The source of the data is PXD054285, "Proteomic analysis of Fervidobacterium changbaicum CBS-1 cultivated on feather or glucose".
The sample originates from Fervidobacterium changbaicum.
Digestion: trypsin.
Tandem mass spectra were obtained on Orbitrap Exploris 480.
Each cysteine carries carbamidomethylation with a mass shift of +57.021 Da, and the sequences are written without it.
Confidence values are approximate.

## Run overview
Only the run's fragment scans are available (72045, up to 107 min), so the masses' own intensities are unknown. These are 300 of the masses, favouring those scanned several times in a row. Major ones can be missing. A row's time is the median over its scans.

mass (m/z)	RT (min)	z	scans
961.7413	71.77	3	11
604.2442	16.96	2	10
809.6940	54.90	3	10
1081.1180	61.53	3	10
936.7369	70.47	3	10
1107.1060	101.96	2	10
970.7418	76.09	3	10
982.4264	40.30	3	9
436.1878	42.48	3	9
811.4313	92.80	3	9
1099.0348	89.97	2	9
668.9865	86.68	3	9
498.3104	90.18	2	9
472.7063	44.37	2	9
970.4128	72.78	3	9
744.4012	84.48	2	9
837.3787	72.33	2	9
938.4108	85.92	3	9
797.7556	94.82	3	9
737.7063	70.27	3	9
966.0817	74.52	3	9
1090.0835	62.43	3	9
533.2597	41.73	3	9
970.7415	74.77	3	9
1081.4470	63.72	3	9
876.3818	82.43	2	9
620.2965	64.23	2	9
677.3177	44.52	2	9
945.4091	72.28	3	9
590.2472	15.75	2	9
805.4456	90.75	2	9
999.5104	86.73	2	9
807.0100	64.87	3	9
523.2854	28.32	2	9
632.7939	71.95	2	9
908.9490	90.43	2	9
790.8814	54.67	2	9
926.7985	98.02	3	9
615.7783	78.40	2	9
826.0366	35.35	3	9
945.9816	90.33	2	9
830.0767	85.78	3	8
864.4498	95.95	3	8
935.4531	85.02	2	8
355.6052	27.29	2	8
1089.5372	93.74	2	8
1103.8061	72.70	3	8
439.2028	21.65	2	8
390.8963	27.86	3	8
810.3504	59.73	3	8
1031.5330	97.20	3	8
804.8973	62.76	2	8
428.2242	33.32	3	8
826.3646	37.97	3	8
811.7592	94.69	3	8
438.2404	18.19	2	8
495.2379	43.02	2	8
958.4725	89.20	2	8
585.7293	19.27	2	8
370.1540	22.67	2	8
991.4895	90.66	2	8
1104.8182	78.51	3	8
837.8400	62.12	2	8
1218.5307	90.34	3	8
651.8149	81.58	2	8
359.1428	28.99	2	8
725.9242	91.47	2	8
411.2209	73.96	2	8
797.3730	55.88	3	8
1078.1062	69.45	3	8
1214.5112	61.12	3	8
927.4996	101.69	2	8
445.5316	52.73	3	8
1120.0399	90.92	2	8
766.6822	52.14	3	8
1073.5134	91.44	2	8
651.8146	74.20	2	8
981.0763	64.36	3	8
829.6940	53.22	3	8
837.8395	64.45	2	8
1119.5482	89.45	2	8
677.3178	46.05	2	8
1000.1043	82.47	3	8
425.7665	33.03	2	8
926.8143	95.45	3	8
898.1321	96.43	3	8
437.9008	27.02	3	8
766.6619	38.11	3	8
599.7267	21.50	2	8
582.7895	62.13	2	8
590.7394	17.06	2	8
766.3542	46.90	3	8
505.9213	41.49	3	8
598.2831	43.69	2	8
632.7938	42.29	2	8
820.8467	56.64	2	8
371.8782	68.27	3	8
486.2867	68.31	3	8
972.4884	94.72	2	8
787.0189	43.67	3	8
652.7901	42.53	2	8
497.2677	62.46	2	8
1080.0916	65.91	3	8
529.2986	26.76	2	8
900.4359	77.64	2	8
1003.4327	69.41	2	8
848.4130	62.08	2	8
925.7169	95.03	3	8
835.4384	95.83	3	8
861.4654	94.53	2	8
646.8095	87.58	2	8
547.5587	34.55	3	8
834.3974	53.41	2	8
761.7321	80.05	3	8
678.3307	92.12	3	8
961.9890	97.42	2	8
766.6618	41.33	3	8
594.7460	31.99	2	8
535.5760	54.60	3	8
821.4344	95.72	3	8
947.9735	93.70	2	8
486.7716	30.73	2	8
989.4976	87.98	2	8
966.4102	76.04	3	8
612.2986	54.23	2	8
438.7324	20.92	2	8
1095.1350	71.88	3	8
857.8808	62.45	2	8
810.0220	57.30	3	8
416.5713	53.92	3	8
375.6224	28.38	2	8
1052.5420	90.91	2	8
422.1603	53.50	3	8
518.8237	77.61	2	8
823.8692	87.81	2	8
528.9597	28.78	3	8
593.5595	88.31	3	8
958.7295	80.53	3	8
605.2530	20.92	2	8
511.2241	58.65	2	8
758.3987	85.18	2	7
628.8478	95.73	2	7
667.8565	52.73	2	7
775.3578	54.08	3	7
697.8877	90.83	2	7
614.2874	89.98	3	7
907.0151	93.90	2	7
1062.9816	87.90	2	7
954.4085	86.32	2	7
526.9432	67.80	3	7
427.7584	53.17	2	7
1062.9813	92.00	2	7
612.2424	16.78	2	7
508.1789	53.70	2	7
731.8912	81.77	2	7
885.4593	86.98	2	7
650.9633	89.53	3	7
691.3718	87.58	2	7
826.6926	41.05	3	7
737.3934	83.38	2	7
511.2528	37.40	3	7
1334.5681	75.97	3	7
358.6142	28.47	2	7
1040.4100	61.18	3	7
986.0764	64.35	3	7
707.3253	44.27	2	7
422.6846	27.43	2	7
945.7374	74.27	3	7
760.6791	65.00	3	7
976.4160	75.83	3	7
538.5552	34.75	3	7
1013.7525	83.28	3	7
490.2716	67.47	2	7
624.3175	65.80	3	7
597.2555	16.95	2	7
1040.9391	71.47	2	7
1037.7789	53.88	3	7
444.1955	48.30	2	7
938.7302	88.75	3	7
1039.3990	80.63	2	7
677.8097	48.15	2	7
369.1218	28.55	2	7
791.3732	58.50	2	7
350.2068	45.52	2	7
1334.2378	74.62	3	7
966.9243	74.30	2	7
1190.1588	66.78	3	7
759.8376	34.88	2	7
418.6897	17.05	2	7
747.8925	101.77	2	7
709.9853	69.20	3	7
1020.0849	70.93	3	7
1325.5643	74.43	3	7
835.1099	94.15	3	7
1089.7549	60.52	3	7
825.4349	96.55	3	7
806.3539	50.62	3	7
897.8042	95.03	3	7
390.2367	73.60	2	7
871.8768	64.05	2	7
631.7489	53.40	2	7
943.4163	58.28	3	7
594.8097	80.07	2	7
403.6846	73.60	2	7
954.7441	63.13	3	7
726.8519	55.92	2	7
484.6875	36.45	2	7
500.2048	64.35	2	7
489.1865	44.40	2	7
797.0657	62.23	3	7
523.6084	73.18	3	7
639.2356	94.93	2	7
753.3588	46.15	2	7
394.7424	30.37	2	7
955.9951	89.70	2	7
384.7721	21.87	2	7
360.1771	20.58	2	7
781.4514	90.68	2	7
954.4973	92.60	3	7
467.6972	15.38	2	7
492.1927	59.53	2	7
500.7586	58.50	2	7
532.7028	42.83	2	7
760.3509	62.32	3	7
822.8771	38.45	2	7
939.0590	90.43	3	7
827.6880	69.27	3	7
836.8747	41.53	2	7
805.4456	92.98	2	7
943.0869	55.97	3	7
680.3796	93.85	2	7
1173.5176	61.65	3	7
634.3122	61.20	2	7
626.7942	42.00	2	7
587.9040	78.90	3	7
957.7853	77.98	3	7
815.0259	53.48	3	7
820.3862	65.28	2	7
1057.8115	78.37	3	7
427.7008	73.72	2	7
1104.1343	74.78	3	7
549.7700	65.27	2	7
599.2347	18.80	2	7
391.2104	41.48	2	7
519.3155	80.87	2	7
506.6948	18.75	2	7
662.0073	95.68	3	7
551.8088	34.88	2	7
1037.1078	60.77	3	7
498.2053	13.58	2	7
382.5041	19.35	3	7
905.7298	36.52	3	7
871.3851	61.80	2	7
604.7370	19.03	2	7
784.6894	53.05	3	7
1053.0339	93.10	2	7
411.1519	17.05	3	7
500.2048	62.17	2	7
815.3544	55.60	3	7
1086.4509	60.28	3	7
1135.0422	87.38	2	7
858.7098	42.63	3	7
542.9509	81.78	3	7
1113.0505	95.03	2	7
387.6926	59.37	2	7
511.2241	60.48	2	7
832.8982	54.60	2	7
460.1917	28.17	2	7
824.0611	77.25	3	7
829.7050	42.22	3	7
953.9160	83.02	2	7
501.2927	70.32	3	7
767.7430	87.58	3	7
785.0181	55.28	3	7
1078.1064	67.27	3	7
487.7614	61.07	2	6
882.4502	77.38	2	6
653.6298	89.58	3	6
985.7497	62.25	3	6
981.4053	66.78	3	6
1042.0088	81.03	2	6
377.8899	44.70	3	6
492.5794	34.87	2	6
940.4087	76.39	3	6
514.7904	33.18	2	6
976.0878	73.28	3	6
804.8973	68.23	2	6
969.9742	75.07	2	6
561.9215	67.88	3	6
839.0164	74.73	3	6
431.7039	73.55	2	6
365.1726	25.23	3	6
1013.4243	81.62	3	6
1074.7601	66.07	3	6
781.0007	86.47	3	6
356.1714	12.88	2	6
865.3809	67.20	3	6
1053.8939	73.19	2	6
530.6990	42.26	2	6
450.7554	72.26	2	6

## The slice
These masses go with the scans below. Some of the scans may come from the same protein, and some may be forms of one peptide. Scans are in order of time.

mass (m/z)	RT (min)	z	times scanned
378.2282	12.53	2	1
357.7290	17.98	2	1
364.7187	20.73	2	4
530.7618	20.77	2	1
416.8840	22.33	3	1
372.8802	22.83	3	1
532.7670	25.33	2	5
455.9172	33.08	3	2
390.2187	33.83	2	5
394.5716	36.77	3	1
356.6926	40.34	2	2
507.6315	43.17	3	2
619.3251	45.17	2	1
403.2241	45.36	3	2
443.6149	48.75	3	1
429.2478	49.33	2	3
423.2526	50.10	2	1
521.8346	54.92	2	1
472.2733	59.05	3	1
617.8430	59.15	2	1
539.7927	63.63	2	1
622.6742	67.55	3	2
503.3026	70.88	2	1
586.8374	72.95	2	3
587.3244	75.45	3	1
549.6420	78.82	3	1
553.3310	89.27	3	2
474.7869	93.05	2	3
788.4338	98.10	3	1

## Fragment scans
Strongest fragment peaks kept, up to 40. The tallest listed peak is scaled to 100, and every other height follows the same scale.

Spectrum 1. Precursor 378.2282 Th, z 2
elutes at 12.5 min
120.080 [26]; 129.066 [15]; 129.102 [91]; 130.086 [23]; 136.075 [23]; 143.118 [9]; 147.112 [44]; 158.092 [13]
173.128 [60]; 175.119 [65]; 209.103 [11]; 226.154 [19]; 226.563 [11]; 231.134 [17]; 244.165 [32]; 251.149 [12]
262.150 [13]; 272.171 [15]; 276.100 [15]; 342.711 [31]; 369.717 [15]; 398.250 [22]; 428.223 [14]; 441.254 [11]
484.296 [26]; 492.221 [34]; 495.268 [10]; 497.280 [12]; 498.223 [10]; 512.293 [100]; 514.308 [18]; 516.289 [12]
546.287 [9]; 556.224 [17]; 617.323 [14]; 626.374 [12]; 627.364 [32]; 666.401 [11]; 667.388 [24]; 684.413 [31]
Identified fragments: 512.293 = b5, 129.102 = y1-H2O, 147.112 = y1, 244.165 = y2, 342.711 = y6^2, 684.413 = y6, 484.296 = a5, 667.388 = y6-NH3, 130.086 = y1-NH3, 398.250 = b4, 226.154 = y2-H2O, 514.308 = y4, 129.066 = b2, 369.717 = prec-NH3^2, 497.280 = y4-NH3, 441.254 = internal GIRN, 495.268 = b5-NH3
Hits:
1. AGIRNPK	fairly high
Source protein: ATP-dependent Clp protease ATP-binding subunit (CBS1_09275, A0ABX5QTW8)

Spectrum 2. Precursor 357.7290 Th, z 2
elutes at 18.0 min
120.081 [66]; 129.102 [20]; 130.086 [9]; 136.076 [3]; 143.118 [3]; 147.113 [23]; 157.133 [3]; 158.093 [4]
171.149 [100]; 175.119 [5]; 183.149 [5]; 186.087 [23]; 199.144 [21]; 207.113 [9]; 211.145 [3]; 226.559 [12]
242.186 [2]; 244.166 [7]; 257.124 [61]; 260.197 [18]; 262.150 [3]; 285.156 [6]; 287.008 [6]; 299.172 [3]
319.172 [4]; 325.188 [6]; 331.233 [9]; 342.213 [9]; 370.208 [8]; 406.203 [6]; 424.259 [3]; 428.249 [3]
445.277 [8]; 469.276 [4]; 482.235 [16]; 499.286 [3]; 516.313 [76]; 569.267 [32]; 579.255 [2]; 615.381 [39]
Identified fragments: 171.149 = a2, 516.313 = y5, 257.124 = internal ANA, 615.381 = y6, 186.087 = internal AN, 147.113 = y1, 199.144 = b2, 129.102 = y1-H2O, 260.197 = y2, 331.233 = y3, 130.086 = y1-NH3, 370.208 = internal ANAI, 445.277 = y4, 285.156 = internal VAN, 158.093 = internal AN-CO, 428.249 = y4-NH3, 299.172 = internal NAI, 499.286 = y5-NH3, 242.186 = a3
Hits:
1. VVANAIK	high
Source protein: ATP-dependent Clp protease ATP-binding subunit (CBS1_09275, A0ABX5QTW8)

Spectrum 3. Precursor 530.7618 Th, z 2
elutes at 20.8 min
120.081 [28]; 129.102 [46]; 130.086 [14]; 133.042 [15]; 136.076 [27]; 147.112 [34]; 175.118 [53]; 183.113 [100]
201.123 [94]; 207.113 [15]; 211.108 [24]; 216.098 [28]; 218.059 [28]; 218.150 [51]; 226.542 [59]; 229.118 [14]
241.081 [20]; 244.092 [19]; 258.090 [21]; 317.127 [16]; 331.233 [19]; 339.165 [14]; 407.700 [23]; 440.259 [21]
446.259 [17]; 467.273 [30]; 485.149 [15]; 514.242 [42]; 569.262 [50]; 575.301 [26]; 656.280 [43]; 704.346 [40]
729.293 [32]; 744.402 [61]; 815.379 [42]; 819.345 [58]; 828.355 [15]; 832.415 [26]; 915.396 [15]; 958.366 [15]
Identified fragments: 201.123 = a2, 218.150 = y2, 129.102 = y1-H2O, 815.379 = y7-NH3, 704.346 = y6, 147.112 = y1, 575.301 = y5, 211.108 = b2-H2O, 407.700 = y7-H2O^2, 331.233 = y3, 446.259 = y4, 229.118 = b2, 339.165 = b3-H2O, 130.086 = y1-NH3
Hits:
1. EVQEEDIAK	high
Source protein: ATP-dependent Clp protease ATP-binding subunit (CBS1_09275, A0ABX5QTW8)

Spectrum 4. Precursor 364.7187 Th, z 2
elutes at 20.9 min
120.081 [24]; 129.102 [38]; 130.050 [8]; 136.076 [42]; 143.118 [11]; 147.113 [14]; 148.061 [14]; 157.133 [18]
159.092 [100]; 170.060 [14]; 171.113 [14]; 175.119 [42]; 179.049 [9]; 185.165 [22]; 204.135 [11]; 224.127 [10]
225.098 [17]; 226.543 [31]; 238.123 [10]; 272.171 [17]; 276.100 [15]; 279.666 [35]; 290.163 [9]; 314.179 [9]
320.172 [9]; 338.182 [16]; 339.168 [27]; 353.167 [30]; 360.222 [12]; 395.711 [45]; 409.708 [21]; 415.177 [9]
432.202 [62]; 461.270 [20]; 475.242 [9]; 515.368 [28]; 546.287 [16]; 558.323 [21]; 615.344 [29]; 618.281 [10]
Identified fragments: 129.102 = y1-H2O, 279.666 = y6^2, 615.344 = y7, 558.323 = y6, 461.270 = y5, 147.113 = y1, 171.113 = b2, 360.222 = y4, 143.118 = a2, 204.135 = y2
Hits:
1. LGPTGVGK	medium
2. IGPTGVGK	very low
Source protein: ATP-dependent Clp protease ATP-binding subunit (CBS1_09275, A0ABX5QTW8)

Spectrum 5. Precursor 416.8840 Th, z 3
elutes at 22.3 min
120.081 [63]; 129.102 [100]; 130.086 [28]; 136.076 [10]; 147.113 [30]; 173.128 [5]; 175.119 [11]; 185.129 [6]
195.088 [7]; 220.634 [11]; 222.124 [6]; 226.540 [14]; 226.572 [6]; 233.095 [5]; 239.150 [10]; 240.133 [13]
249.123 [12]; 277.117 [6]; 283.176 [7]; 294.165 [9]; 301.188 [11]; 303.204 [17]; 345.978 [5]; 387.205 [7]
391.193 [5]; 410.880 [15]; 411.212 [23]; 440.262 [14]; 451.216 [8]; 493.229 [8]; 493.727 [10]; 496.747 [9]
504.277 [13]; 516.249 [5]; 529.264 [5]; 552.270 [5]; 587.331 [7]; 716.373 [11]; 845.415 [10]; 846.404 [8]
Identified fragments: 129.102 = y1-H2O, 120.081 = b2-H2O^2, 147.113 = y1, 130.086 = y1-NH3, 411.212 = prec-NH3^3, 303.204 = y3, 410.880 = prec-H2O^3, 440.262 = y4, 240.133 = b2-NH3, 249.123 = internal FE-CO, 220.634 = y4^2, 716.373 = y6, 239.150 = b2-H2O, 493.727 = b8-NH3^2, 845.415 = y7, 294.165 = y5^2, 496.747 = y8^2, 493.229 = b8-H2O^2, 195.088 = internal HG, 587.331 = y5, 387.205 = b3-NH3, 277.117 = internal FE, 516.249 = b4-NH3
Hits:
1. QKFEEFHGVK	high
Source protein: ATP-dependent Clp protease ATP-binding subunit (CBS1_09275, A0ABX5QTW8)

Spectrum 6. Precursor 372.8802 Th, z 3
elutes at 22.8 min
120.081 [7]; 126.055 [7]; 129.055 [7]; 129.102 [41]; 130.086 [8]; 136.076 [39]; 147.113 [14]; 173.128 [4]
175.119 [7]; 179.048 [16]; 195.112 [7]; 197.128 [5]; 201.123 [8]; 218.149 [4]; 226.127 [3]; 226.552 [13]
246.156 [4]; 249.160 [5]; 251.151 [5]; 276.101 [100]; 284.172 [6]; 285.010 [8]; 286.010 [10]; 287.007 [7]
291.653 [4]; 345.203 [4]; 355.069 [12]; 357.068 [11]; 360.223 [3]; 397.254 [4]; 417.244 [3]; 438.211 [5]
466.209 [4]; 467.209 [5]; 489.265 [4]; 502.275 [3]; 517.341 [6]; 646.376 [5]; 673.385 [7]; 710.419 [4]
Identified fragments: 129.102 = y1-H2O, 147.113 = y1, 130.086 = y1-NH3, 201.123 = b2, 673.385 = y7, 173.128 = a2, 218.149 = y2, 489.265 = y5, 502.275 = y10^2, 360.223 = y4
Hits:
1. ISDKAIEAAAK	fairly high
Source protein: ATP-dependent Clp protease ATP-binding subunit (CBS1_09275, A0ABX5QTW8)

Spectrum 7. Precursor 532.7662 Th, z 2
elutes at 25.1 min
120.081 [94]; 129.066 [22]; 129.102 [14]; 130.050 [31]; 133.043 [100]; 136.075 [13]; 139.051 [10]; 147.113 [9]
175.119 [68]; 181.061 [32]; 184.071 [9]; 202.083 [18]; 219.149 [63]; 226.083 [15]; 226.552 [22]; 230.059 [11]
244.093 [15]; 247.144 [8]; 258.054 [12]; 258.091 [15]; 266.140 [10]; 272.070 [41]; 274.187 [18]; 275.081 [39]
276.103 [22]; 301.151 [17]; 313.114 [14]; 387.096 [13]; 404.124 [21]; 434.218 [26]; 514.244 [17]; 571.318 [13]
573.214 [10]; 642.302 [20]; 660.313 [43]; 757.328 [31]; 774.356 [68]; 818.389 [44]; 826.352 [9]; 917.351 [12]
Identified fragments: 120.081 = Imm-F, 219.149 = a2, 818.389 = y7, 129.102 = y1-H2O, 147.113 = y1, 247.144 = b2
Hits:
1. FVDQEEAVK	fairly high
Source protein: ATP-dependent Clp protease ATP-binding subunit (CBS1_09275, A0ABX5QTW8)

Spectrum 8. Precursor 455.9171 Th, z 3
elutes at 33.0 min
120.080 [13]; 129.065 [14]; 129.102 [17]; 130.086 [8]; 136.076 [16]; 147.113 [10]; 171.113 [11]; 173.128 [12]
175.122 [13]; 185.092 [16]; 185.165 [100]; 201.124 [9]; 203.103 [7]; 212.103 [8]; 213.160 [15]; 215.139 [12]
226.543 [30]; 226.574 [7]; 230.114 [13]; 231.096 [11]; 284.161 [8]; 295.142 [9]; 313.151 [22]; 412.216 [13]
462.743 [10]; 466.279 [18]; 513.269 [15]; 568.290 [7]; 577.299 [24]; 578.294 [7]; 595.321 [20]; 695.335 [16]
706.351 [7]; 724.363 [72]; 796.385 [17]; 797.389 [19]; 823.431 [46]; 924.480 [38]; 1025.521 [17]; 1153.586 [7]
Identified fragments: 185.165 = a2, 724.363 = y5, 823.431 = y6, 924.480 = y7, 577.299 = y10^2, 595.321 = y4, 466.279 = y3, 129.102 = y1-H2O, 1025.521 = y8, 185.092 = internal TT-H2O, 136.076 = Imm-Y, 513.269 = y8^2, 213.160 = b2, 129.065 = internal GA, 230.114 = internal GAT, 412.216 = y6^2, 173.128 = internal TV-CO, 171.113 = internal IG, 147.113 = y1, 462.743 = y7^2, 201.124 = internal TV, 130.086 = y1-NH3, 212.103 = internal GAT-H2O, 568.290 = y10-H2O^2, 203.103 = internal TT, 1153.586 = y10, 578.294 = y4-NH3, 706.351 = y5-H2O
Hits:
1. VIGATTVEEYRK	high
Source protein: ATP-dependent Clp protease ATP-binding subunit (CBS1_09275, A0ABX5QTW8)

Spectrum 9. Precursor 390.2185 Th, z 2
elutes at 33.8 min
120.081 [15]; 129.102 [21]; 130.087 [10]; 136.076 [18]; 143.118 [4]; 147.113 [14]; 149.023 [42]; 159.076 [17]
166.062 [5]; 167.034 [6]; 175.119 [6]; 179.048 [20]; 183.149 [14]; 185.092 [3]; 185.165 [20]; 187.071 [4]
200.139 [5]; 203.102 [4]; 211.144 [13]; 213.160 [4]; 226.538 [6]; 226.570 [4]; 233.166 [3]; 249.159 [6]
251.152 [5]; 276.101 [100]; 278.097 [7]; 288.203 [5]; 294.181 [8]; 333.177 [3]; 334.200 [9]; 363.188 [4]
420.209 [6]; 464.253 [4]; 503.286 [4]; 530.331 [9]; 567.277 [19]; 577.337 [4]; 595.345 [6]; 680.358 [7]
Identified fragments: 129.102 = y1-H2O, 185.165 = a2, 567.277 = y5, 120.081 = Imm-F, 147.113 = y1, 130.087 = y1-NH3, 680.358 = y6, 420.209 = y4, 363.188 = y3, 213.160 = b2
Hits:
1. VLFGSEK	medium
2. VIFGSEK	very low
Source protein: ATP-dependent Clp protease ATP-binding subunit (CBS1_09275, A0ABX5QTW8)

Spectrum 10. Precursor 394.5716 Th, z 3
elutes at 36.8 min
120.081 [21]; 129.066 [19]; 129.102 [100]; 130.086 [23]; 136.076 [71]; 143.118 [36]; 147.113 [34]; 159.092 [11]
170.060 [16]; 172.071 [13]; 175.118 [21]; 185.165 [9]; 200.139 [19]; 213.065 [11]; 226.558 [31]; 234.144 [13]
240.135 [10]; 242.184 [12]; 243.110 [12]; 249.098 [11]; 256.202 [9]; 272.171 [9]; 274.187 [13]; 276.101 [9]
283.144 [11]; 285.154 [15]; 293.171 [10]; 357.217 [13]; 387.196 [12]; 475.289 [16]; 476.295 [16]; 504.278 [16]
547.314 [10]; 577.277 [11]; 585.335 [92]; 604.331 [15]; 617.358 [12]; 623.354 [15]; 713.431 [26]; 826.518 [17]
Identified fragments: 585.335 = y5, 713.431 = y6, 175.118 = y1, 129.066 = b2, 826.518 = y7, 285.154 = internal GNI, 357.217 = y6^2, 243.110 = b3, 547.314 = y10-NH3^2, 293.171 = y5^2
Hits:
1. AGNILKPELAR	high
Source protein: ATP-dependent Clp protease ATP-binding subunit (CBS1_09275, A0ABX5QTW8)

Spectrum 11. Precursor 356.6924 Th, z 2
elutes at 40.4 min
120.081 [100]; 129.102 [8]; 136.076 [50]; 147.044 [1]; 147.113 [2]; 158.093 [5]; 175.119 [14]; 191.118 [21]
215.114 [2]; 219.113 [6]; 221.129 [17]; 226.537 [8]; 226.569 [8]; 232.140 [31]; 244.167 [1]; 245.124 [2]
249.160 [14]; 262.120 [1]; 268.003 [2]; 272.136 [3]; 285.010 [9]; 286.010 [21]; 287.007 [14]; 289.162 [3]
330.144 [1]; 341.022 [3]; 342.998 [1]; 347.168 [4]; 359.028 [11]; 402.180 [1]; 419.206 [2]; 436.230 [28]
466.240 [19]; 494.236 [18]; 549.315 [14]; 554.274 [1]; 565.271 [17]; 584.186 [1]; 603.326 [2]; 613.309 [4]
Identified fragments: -
Hits: unknown

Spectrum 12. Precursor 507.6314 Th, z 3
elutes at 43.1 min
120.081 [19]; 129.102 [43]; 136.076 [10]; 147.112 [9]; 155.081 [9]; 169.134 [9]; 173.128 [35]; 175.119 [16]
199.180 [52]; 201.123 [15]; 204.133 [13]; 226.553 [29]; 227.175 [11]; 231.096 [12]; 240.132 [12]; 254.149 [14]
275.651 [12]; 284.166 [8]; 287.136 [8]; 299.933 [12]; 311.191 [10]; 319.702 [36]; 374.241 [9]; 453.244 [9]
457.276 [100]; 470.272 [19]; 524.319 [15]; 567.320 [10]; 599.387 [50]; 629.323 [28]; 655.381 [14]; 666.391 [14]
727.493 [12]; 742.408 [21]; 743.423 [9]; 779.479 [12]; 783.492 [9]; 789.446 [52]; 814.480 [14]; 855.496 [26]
Identified fragments: 457.276 = y5, 129.102 = y1-H2O, 629.323 = y7, 855.496 = y9, 742.408 = y8, 470.272 = b4, 254.149 = internal PGV, 666.391 = b6, 204.133 = y2, 779.479 = b7, 275.651 = b5-NH3^2, 567.320 = b5, 453.244 = b4-NH3, 147.112 = y1, 284.166 = b5^2
Hits:
1. IKNNPVLIGDPGVGK	high
Source protein: ATP-dependent Clp protease ATP-binding subunit (CBS1_09275, A0ABX5QTW8)

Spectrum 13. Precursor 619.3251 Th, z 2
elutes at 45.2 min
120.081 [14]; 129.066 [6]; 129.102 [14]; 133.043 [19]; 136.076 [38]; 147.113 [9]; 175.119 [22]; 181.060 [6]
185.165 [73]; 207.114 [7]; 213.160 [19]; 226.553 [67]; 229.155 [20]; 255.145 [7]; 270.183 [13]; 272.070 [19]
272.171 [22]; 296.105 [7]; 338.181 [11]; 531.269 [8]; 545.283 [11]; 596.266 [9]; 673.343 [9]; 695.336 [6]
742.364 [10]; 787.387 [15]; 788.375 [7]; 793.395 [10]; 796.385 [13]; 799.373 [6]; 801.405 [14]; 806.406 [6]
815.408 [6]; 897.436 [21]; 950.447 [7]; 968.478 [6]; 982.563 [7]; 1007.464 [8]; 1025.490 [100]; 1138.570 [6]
Compared with scan 8, this peptide measures about 128.09 Da lighter. Recurring here: that scan's b2. Shifted by that mass: scan 8's y3 to 338.181 (y2 here), y5 to 596.266 (y4 here), y6 to 695.336 (y5 here), y7 to 796.385 (y6 here), y8 to 897.436 (y7 here).
Identified fragments: 1025.490 = y9, 185.165 = a2, 136.076 = Imm-Y, 175.119 = y1, 897.436 = y7, 213.160 = b2, 796.385 = y6, 270.183 = b3, 338.181 = y2, 596.266 = y4, 1007.464 = y9-H2O, 950.447 = y8-H2O, 695.336 = y5, 968.478 = y8, 1138.570 = y10, 129.066 = internal GA
Hits:
1. VIGATTVEEYR	high
Source protein: ATP-dependent Clp protease ATP-binding subunit (CBS1_09275, A0ABX5QTW8)

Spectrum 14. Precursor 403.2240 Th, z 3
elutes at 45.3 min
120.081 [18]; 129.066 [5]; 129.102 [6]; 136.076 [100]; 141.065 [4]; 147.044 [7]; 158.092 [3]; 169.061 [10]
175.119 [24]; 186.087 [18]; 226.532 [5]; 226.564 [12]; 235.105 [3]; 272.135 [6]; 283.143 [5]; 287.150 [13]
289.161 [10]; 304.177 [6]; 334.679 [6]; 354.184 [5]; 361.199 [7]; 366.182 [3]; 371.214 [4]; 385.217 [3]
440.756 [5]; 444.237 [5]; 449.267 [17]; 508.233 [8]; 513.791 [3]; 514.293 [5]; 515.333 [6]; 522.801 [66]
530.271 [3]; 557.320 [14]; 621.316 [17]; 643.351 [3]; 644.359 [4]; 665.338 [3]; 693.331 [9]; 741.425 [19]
Identified fragments: 136.076 = Imm-Y, 522.801 = y8^2, 175.119 = y1, 741.425 = y6, 120.081 = Imm-F, 449.267 = y7^2, 289.161 = y2, 693.331 = b5, 304.177 = internal FR, 272.135 = y2-NH3, 515.333 = y4, 440.756 = y7-NH3^2, 283.143 = a2, 514.293 = y8-NH3^2, 371.214 = y6^2, 158.092 = y1-NH3, 385.217 = y3-NH3, 665.338 = a5, 513.791 = y8-H2O^2, 530.271 = internal FRPE
Hits:
1. YFRPELINR	high
Source protein: ATP-dependent Clp protease ATP-binding subunit (CBS1_09275, A0ABX5QTW8)

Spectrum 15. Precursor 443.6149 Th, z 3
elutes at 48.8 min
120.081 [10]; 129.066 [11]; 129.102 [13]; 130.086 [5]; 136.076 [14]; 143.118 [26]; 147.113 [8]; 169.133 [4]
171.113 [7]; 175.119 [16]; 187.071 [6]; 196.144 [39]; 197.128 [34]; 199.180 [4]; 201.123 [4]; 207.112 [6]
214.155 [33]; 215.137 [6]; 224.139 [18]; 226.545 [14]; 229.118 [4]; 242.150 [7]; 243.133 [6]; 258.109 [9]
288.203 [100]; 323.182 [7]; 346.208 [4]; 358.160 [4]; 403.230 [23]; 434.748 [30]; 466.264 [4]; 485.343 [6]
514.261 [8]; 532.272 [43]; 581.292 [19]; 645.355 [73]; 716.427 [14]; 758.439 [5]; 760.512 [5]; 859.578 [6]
Identified fragments: 129.102 = y1-H2O, 120.081 = Imm-F, 147.113 = y1, 485.343 = y4, 859.578 = y7, 130.086 = y1-NH3, 760.512 = y6, 201.123 = a2, 229.118 = b2
Hits:
1. IDAAVVFKPLKK	fairly high
Source protein: ATP-dependent Clp protease ATP-binding subunit (CBS1_09275, A0ABX5QTW8)

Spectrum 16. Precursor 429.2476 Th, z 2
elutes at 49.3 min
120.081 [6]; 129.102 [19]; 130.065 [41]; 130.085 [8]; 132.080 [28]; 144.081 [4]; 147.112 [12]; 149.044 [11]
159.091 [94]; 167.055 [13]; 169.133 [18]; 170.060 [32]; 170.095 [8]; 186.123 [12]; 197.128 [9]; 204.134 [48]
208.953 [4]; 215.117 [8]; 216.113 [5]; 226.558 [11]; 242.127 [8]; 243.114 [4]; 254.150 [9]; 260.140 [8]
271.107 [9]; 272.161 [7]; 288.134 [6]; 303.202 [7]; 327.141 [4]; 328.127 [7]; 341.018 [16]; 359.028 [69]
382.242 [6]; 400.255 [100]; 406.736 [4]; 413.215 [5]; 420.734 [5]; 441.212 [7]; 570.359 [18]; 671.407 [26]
Identified fragments: 400.255 = y4, 159.091 = Imm-W, 204.134 = y2, 671.407 = y7, 129.102 = y1-H2O, 169.133 = internal PV-CO, 570.359 = y6, 186.123 = y2-H2O, 147.112 = y1, 254.150 = internal PVG, 197.128 = internal PV, 260.140 = a2, 130.085 = y1-NH3, 303.202 = y3, 272.161 = internal TGI, 382.242 = y4-H2O, 288.134 = b2, 420.734 = prec-NH3^2, 327.141 = b3-H2O
Hits:
1. WTGIPVGK	high
Source protein: ATP-dependent Clp protease ATP-binding subunit (CBS1_09275, A0ABX5QTW8)

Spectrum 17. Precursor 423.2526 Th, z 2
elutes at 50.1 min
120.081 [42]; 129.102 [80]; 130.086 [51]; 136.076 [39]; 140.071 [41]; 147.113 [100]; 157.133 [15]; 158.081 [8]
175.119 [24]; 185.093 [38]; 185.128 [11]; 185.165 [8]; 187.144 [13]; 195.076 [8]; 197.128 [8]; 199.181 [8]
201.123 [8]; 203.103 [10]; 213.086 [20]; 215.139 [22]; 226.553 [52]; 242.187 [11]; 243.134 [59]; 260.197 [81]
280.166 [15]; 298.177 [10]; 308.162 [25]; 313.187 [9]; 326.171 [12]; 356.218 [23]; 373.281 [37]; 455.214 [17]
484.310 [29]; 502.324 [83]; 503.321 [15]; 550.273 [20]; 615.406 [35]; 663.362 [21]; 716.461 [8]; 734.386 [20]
Identified fragments: 147.113 = y1, 502.324 = y4, 260.197 = y2, 129.102 = y1-H2O, 243.134 = internal IE, 130.086 = y1-NH3, 373.281 = y3, 615.406 = y5, 484.310 = y4-H2O, 356.218 = internal IEI, 215.139 = internal TI, 213.086 = b2-H2O, 455.214 = b4-H2O, 187.144 = internal TI-CO, 326.171 = b3-H2O, 242.187 = y2-H2O, 203.103 = a2, 197.128 = internal TI-H2O, 716.461 = y6
Hits:
1. ETIEILK	high
Source protein: ATP-dependent Clp protease ATP-binding subunit (CBS1_09275, A0ABX5QTW8)

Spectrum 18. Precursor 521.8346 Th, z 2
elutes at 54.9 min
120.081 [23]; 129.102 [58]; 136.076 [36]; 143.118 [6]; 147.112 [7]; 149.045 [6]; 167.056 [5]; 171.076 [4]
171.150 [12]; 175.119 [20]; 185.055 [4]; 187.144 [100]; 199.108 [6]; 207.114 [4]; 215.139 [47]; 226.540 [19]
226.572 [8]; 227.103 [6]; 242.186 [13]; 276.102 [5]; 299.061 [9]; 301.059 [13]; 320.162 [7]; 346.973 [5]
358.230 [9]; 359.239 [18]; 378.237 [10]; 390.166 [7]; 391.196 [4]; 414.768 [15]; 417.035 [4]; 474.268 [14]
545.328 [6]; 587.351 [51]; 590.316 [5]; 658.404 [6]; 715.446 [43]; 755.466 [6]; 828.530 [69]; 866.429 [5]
Identified fragments: 187.144 = a2, 828.530 = y7, 587.351 = y5, 215.139 = b2, 715.446 = y6, 175.119 = y1, 359.239 = y3, 414.768 = y7^2, 474.268 = y4, 242.186 = internal LK, 358.230 = y6^2
Hits:
1. TILKLDLAR	high
Source protein: ATP-dependent Clp protease ATP-binding subunit (CBS1_09275, A0ABX5QTW8)

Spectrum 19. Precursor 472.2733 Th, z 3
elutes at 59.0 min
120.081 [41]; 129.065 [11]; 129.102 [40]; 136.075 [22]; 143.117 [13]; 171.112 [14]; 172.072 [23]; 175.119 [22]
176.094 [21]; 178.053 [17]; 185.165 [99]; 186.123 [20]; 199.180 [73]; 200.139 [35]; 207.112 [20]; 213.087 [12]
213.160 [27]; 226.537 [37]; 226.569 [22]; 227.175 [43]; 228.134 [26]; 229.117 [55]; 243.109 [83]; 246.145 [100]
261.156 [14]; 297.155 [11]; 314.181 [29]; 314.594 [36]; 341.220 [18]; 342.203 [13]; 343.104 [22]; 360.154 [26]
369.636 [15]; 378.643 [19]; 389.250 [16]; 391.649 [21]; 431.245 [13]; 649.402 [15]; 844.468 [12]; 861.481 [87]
Identified fragments: 185.165 = a2, 861.481 = y7, 243.109 = internal AGN, 120.081 = Imm-F, 129.102 = y1-H2O, 213.160 = b2, 228.134 = internal VAG, 360.154 = internal PDF, 341.220 = b4, 389.250 = y3, 649.402 = y5, 261.156 = y2, 431.245 = y7^2
Hits:
1. IVAGNVPDFLKNK	high
Source protein: ATP-dependent Clp protease ATP-binding subunit (CBS1_09275, A0ABX5QTW8)

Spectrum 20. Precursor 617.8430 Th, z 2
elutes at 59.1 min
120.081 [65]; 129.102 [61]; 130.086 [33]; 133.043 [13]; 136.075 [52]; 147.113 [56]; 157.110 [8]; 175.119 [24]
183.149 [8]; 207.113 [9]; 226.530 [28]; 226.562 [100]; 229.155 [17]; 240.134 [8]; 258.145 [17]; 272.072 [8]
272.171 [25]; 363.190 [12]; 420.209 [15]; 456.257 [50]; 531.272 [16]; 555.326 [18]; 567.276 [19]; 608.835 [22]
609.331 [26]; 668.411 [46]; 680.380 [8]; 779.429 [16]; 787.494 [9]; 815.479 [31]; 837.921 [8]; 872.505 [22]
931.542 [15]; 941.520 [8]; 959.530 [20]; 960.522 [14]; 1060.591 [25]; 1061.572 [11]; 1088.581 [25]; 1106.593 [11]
Identified fragments: 120.081 = Imm-F, 129.102 = y1-H2O, 147.113 = y1, 456.257 = b4, 668.411 = b6, 130.086 = y1-NH3, 815.479 = b7, 609.331 = prec-NH3^2, 1088.581 = b10, 872.505 = b8, 608.835 = prec-H2O^2, 959.530 = b9, 567.276 = y5, 555.326 = b5, 258.145 = y2-H2O, 531.272 = y10-NH3^2, 779.429 = y7, 420.209 = y4, 931.542 = a9, 363.190 = y3, 941.520 = b9-H2O
Hits:
1. RLADVLFGSEK	low
2. RLADVIFGSEK	low
Source protein: ATP-dependent Clp protease ATP-binding subunit (CBS1_09275, A0ABX5QTW8)

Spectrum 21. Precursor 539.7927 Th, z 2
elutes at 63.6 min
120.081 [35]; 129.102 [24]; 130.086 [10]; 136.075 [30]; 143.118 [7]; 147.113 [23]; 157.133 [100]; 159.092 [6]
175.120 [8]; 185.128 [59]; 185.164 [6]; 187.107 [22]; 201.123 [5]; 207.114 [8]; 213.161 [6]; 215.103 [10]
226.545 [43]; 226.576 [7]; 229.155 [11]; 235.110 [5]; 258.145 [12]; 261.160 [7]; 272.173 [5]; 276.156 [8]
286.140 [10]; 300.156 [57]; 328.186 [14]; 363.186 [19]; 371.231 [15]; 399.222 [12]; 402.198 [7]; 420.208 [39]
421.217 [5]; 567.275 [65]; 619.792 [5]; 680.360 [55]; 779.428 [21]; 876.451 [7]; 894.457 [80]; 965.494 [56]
Identified fragments: 157.133 = a2, 894.457 = y8, 567.275 = y5, 185.128 = b2, 300.156 = b3, 965.494 = y9, 680.360 = y6, 420.208 = y4, 120.081 = Imm-F, 129.102 = y1-H2O, 147.113 = y1, 187.107 = internal DV-CO, 779.428 = y7, 363.186 = y3, 371.231 = a4, 328.186 = internal DVL, 399.222 = b4, 258.145 = y2-H2O, 286.140 = internal ADV, 130.086 = y1-NH3, 215.103 = internal DV, 276.156 = y2, 876.451 = y8-H2O, 261.160 = internal LF, 402.198 = y4-H2O, 185.164 = internal VL-CO, 213.161 = internal VL
Hits:
1. LADVLFGSEK	low
2. LADVIFGSEK	low
Source protein: ATP-dependent Clp protease ATP-binding subunit (CBS1_09275, A0ABX5QTW8)

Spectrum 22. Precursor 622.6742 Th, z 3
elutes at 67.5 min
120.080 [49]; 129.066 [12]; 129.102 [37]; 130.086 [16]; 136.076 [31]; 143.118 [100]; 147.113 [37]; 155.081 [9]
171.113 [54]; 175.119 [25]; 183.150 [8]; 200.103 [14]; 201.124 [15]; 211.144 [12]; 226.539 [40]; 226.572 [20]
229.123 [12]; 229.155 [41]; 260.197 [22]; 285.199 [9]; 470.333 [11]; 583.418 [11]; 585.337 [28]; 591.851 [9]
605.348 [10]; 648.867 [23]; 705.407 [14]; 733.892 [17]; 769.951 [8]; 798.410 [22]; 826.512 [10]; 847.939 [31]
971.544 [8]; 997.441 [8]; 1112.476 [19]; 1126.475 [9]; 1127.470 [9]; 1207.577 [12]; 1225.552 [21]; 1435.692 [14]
Against scan 10, the neutral mass is about 684.31 Da heavier. Shared peaks include that scan's y1, y5 and y7.
Identified fragments: 585.337 = y5, 175.119 = y1, 648.867 = y12^2, 705.407 = y13^2, 200.103 = b3, 129.066 = b2, 826.512 = y7
Hits:
1. GAAEGALDAGNILKPELAR	fairly high
Source protein: ATP-dependent Clp protease ATP-binding subunit (CBS1_09275, A0ABX5QTW8)

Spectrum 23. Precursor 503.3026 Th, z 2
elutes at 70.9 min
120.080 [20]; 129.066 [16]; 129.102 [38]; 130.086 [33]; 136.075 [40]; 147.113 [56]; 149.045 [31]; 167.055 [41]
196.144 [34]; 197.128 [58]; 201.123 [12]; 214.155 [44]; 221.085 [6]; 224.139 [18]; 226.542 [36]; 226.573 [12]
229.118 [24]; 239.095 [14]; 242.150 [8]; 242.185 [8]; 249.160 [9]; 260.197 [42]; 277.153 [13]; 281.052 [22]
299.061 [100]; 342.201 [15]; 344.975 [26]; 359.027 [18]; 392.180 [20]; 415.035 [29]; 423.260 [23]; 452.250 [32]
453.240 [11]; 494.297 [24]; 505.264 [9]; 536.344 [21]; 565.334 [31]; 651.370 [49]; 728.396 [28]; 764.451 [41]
Identified fragments: 147.113 = y1, 651.370 = y5, 214.155 = a2, 260.197 = y2, 764.451 = y6, 136.075 = Imm-Y, 129.102 = y1-H2O, 130.086 = y1-NH3, 452.250 = b4-H2O, 565.334 = b5-H2O, 728.396 = b6-H2O, 494.297 = prec-H2O^2, 229.118 = internal ID, 423.260 = y3, 536.344 = y4, 392.180 = internal DIY, 224.139 = b2-H2O, 342.201 = internal IID, 277.153 = internal IY, 201.123 = internal ID-CO, 249.160 = internal IY-CO, 505.264 = internal IDIY, 242.185 = y2-H2O, 242.150 = b2
Hits:
1. QIIDIYLK	high
Source protein: ATP-dependent Clp protease ATP-binding subunit (CBS1_09275, A0ABX5QTW8)

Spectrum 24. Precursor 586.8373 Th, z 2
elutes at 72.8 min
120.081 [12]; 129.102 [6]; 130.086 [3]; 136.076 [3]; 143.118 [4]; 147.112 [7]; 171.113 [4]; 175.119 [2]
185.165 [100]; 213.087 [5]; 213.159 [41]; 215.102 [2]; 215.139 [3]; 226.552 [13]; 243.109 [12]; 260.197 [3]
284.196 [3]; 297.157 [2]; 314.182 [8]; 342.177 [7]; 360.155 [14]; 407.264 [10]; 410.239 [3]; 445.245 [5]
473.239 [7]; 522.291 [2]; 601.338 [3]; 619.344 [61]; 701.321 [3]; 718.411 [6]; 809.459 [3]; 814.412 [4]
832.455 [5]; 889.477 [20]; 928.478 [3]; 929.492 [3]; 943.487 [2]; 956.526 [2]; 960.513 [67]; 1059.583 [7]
Against scan 19, this peptide measures about 242.14 Da lighter. The peaks in common include that scan's b2. Shifted by that mass: scan 19's y3 to 147.112 (y1 here), y5 to 407.264 (y3 here), y7 to 619.344 (y5 here).
Identified fragments: 185.165 = a2, 960.513 = y9, 619.344 = y5, 213.159 = b2, 889.477 = y8, 360.155 = internal PDF, 120.081 = Imm-F, 243.109 = internal AGN, 407.264 = y3, 1059.583 = y10, 473.239 = internal PDFL, 342.177 = internal VAGN, 147.112 = y1, 129.102 = y1-H2O, 718.411 = y6, 445.245 = y8^2, 832.455 = y7, 213.087 = internal PD, 143.118 = internal VA-CO, 171.113 = internal VA, 601.338 = y5-H2O, 260.197 = y2, 284.196 = b3, 130.086 = y1-NH3, 522.291 = y4, 943.487 = y9-NH3
Hits:
1. IVAGNVPDFLK	high
Source protein: ATP-dependent Clp protease ATP-binding subunit (CBS1_09275, A0ABX5QTW8)

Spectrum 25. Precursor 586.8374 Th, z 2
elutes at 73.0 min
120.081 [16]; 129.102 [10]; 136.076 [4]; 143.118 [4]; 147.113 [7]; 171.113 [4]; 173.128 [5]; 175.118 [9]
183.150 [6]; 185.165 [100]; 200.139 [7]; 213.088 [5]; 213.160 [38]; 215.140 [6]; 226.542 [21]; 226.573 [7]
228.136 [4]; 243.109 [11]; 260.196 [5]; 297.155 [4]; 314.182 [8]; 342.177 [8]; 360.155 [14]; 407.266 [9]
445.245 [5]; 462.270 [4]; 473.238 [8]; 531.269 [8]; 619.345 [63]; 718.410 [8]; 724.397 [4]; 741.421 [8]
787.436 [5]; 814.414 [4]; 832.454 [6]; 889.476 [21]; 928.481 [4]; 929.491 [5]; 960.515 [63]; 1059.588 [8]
Same precursor as scan 24 and at about the same time. The peaks in common include scan 24's y3, y5, y6, y7, y8, y8^2, y9 and y10.
Identified fragments: 185.165 = a2, 619.345 = y5, 960.515 = y9, 213.160 = b2, 889.476 = y8, 120.081 = Imm-F, 360.155 = internal PDF, 243.109 = internal AGN, 129.102 = y1-H2O, 407.266 = y3, 342.177 = internal VAGN, 1059.588 = y10, 473.238 = internal PDFL, 718.410 = y6, 147.113 = y1, 832.454 = y7, 445.245 = y8^2, 213.088 = internal PD, 260.196 = y2, 143.118 = internal VA-CO, 171.113 = internal VA, 228.136 = internal VAG
Hits:
1. IVAGNVPDFLK	high
Source protein: ATP-dependent Clp protease ATP-binding subunit (CBS1_09275, A0ABX5QTW8)

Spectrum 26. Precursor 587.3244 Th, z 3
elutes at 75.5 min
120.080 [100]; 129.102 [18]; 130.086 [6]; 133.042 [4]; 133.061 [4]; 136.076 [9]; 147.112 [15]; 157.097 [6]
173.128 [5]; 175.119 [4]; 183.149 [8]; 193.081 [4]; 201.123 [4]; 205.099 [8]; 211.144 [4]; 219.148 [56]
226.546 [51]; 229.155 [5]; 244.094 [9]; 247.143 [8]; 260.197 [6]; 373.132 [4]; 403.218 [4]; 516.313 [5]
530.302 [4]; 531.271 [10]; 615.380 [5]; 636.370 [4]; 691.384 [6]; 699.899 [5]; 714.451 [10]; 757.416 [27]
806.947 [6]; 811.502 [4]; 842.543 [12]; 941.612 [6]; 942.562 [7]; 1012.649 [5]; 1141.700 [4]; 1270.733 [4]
Compared with scan 2, the neutral mass is about 1045.51 Da heavier. The peaks in common include that scan's y1, y2, y5 and y6.
Identified fragments: 120.080 = Imm-F, 219.148 = a2, 757.416 = y14^2, 129.102 = y1-H2O, 147.112 = y1, 842.543 = y8, 714.451 = y7, 244.094 = internal DQ, 247.143 = b2, 941.612 = y9, 260.197 = y2, 130.086 = y1-NH3, 806.947 = y15^2, 691.384 = y13-NH3^2, 615.380 = y6, 699.899 = y13^2, 1012.649 = y10, 516.313 = y5, 1270.733 = y12, 373.132 = internal DQE, 1141.700 = y11
Hits:
1. FVDQEEAVKVVANAIK	high
Source protein: ATP-dependent Clp protease ATP-binding subunit (CBS1_09275, A0ABX5QTW8)

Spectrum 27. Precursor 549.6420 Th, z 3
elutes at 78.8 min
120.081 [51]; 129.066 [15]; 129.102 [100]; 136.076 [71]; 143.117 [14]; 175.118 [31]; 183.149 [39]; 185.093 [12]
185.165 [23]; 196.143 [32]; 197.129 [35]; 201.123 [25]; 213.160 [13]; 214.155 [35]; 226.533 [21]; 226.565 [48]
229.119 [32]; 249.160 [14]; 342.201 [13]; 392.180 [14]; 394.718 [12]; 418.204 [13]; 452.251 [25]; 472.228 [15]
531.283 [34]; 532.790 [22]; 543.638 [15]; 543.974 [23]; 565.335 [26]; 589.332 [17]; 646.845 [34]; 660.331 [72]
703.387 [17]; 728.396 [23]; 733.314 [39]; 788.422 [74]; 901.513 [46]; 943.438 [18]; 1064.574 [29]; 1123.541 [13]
Against scan 23, the neutral mass is about 641.31 Da heavier. Shifted by that mass: scan 23's y1 to 788.422 (y6 here), y2 to 901.513 (y7 here), y3 to 1064.574 (y8 here).
Identified fragments: 788.422 = y6, 660.331 = y5, 136.076 = Imm-Y, 901.513 = y7, 214.155 = a2, 646.845 = y10^2, 531.283 = y4, 229.119 = internal ID, 175.118 = y1, 1064.574 = y8, 565.335 = b5-H2O, 201.123 = internal ID-CO, 452.251 = b4-H2O, 728.396 = b6-H2O, 543.974 = prec-H2O^3 13C, 532.790 = y8^2, 703.387 = y11^2, 589.332 = y9^2, 543.638 = prec-H2O^3, 392.180 = internal DIY, 342.201 = internal IID, 418.204 = y3, 394.718 = y6^2
Hits:
1. QIIDIYLKELNER	high
Source protein: ATP-dependent Clp protease ATP-binding subunit (CBS1_09275, A0ABX5QTW8)

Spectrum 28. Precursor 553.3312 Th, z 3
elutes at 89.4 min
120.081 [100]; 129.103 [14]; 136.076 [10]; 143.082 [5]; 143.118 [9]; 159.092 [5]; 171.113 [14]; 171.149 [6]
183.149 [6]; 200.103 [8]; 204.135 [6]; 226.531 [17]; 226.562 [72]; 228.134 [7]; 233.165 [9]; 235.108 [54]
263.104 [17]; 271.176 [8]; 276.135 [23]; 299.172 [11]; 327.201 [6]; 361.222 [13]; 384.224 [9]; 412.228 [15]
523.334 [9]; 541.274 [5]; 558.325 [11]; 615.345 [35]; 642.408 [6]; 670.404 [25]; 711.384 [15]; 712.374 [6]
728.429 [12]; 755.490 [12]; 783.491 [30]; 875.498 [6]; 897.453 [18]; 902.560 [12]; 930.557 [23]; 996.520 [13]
Identified fragments: 120.081 = Imm-F, 615.345 = y7, 783.491 = b7, 670.404 = b6, 930.557 = b8, 129.103 = y1-H2O, 755.490 = a7, 728.429 = y8, 902.560 = a8, 558.325 = y6, 299.172 = y7-H2O^2, 523.334 = b5, 875.498 = y9, 642.408 = a6, 204.135 = y2
Hits:
1. RPLGVFLFLGPTGVGK	fairly high
Source protein: ATP-dependent Clp protease ATP-binding subunit (CBS1_09275, A0ABX5QTW8)

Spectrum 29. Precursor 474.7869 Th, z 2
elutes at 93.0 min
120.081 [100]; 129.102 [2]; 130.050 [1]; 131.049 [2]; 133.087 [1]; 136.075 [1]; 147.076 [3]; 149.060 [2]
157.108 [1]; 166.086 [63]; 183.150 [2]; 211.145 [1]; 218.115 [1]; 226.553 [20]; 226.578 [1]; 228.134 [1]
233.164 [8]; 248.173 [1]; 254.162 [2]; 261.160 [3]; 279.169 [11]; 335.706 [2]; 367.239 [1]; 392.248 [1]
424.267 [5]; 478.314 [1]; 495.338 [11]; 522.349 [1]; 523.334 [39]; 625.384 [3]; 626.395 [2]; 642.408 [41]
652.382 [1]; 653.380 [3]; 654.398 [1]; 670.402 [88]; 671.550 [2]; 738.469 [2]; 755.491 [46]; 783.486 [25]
Against scan 28, this peptide measures about 709.41 Da lighter. The peaks in common include that scan's b5, b6 and b7. Shifted by that mass: that scan's y9 to 166.086 (y1 here).
Identified fragments: 120.081 = Imm-F, 670.402 = b6, 166.086 = y1, 755.491 = a7, 642.408 = a6, 523.334 = b5, 783.486 = b7, 495.338 = a5, 279.169 = y2, 424.267 = b4, 261.160 = y2-H2O, 653.380 = b6-NH3, 183.150 = internal PL-CO, 335.706 = b6^2, 254.162 = b2, 392.248 = b7^2, 211.145 = internal PL
Hits:
1. RPLGVFLF	high
Source protein: ATP-dependent Clp protease ATP-binding subunit (CBS1_09275, A0ABX5QTW8)

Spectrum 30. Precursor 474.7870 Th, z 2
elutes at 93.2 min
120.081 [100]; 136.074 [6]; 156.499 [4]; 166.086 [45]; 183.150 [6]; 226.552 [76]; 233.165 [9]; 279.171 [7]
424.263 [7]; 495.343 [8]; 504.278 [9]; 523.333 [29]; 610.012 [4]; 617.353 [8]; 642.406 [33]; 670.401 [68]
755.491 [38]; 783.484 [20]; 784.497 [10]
The same precursor as scan 29 and at about the same time. Recurring here: scan 29's b4, b5, b6, b7, y1 and y2.
Identified fragments: 120.081 = Imm-F, 670.401 = b6, 166.086 = y1, 755.491 = a7, 642.406 = a6, 523.333 = b5, 783.484 = b7, 424.263 = b4, 279.171 = y2
Hits:
1. RPLGVFLF	high
Source protein: ATP-dependent Clp protease ATP-binding subunit (CBS1_09275, A0ABX5QTW8)

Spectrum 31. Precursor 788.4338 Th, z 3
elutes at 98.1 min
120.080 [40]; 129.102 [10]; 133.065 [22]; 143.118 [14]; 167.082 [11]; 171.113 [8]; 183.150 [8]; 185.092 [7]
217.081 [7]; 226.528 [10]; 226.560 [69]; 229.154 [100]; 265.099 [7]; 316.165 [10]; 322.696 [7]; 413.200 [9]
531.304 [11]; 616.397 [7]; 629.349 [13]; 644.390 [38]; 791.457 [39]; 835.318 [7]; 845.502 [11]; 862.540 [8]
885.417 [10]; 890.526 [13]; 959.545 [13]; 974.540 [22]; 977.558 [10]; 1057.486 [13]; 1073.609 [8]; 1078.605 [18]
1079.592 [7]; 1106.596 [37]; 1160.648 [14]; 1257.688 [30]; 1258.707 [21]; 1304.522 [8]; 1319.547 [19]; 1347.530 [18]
Identified fragments: 120.080 = Imm-F, 791.457 = b6, 644.390 = b5, 1106.596 = b9, 1257.688 = y11, 974.540 = y8, 1078.605 = a9, 1160.648 = y10, 890.526 = b7, 959.545 = b8-H2O, 629.349 = y11^2, 531.304 = b4, 167.082 = internal PS-H2O, 845.502 = y7, 977.558 = b8, 129.102 = y1-H2O, 413.200 = internal VSEP, 1073.609 = y9, 185.092 = internal PS, 616.397 = a5, 217.081 = internal SE, 322.696 = b5^2
Hits:
1. RFQVIFVSEPSVEETIEILK	high
Source protein: ATP-dependent Clp protease ATP-binding subunit (CBS1_09275, A0ABX5QTW8)

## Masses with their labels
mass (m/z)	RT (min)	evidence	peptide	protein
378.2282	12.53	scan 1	AGIRNPK	ATP-dependent Clp protease ATP-binding subunit (A0ABX5QTW8)
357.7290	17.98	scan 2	VVANAIK	ATP-dependent Clp protease ATP-binding subunit (A0ABX5QTW8)
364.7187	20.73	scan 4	LGPTGVGK (I or L uncertain)	ATP-dependent Clp protease ATP-binding subunit (A0ABX5QTW8)
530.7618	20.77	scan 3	EVQEEDIAK	ATP-dependent Clp protease ATP-binding subunit (A0ABX5QTW8)
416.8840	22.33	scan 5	QKFEEFHGVK	ATP-dependent Clp protease ATP-binding subunit (A0ABX5QTW8)
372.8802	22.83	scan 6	ISDKAIEAAAK	ATP-dependent Clp protease ATP-binding subunit (A0ABX5QTW8)
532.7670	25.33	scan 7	FVDQEEAVK	ATP-dependent Clp protease ATP-binding subunit (A0ABX5QTW8)
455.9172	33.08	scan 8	VIGATTVEEYRK	ATP-dependent Clp protease ATP-binding subunit (A0ABX5QTW8)
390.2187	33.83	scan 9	VLFGSEK (I or L uncertain)	ATP-dependent Clp protease ATP-binding subunit (A0ABX5QTW8)
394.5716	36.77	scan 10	AGNILKPELAR	ATP-dependent Clp protease ATP-binding subunit (A0ABX5QTW8)
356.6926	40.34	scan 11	unlabelled	-
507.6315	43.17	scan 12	IKNNPVLIGDPGVGK	ATP-dependent Clp protease ATP-binding subunit (A0ABX5QTW8)
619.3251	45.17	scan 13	VIGATTVEEYR	ATP-dependent Clp protease ATP-binding subunit (A0ABX5QTW8)
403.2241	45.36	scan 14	YFRPELINR	ATP-dependent Clp protease ATP-binding subunit (A0ABX5QTW8)
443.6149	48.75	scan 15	IDAAVVFKPLKK	ATP-dependent Clp protease ATP-binding subunit (A0ABX5QTW8)
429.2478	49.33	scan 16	WTGIPVGK	ATP-dependent Clp protease ATP-binding subunit (A0ABX5QTW8)
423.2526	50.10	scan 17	ETIEILK	ATP-dependent Clp protease ATP-binding subunit (A0ABX5QTW8)
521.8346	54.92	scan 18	TILKLDLAR	ATP-dependent Clp protease ATP-binding subunit (A0ABX5QTW8)
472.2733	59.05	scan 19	IVAGNVPDFLKNK	ATP-dependent Clp protease ATP-binding subunit (A0ABX5QTW8)
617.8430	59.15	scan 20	RLADVLFGSEK (I or L uncertain)	ATP-dependent Clp protease ATP-binding subunit (A0ABX5QTW8)
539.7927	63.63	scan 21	LADVLFGSEK (I or L uncertain)	ATP-dependent Clp protease ATP-binding subunit (A0ABX5QTW8)
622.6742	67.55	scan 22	GAAEGALDAGNILKPELAR	ATP-dependent Clp protease ATP-binding subunit (A0ABX5QTW8)
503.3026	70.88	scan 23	QIIDIYLK	ATP-dependent Clp protease ATP-binding subunit (A0ABX5QTW8)
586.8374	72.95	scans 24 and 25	IVAGNVPDFLK	ATP-dependent Clp protease ATP-binding subunit (A0ABX5QTW8)
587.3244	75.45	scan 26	FVDQEEAVKVVANAIK	ATP-dependent Clp protease ATP-binding subunit (A0ABX5QTW8)
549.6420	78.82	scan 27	QIIDIYLKELNER	ATP-dependent Clp protease ATP-binding subunit (A0ABX5QTW8)
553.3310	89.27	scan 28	RPLGVFLFLGPTGVGK	ATP-dependent Clp protease ATP-binding subunit (A0ABX5QTW8)
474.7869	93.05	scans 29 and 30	RPLGVFLF	ATP-dependent Clp protease ATP-binding subunit (A0ABX5QTW8)
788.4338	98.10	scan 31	RFQVIFVSEPSVEETIEILK	ATP-dependent Clp protease ATP-binding subunit (A0ABX5QTW8)

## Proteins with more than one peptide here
- Scans 1, 2, 3, 4, 5, 6, 7, 8, 9, 10, 12, 13, 14, 15, 16, 17, 18, 19, 20, 21, 22, 23, 24, 25, 26, 27, 28, 29, 30 and 31: 28 peptides of ATP-dependent Clp protease ATP-binding subunit (CBS1_09275, A0ABX5QTW8). These scans cover residues 201-215, 226-247, 289-307, 312-323, 334-353, 357-377, 410-418, 423-430, 450-465, 469-491, 497-507, 628-648 and 653-665 of its 741 residues.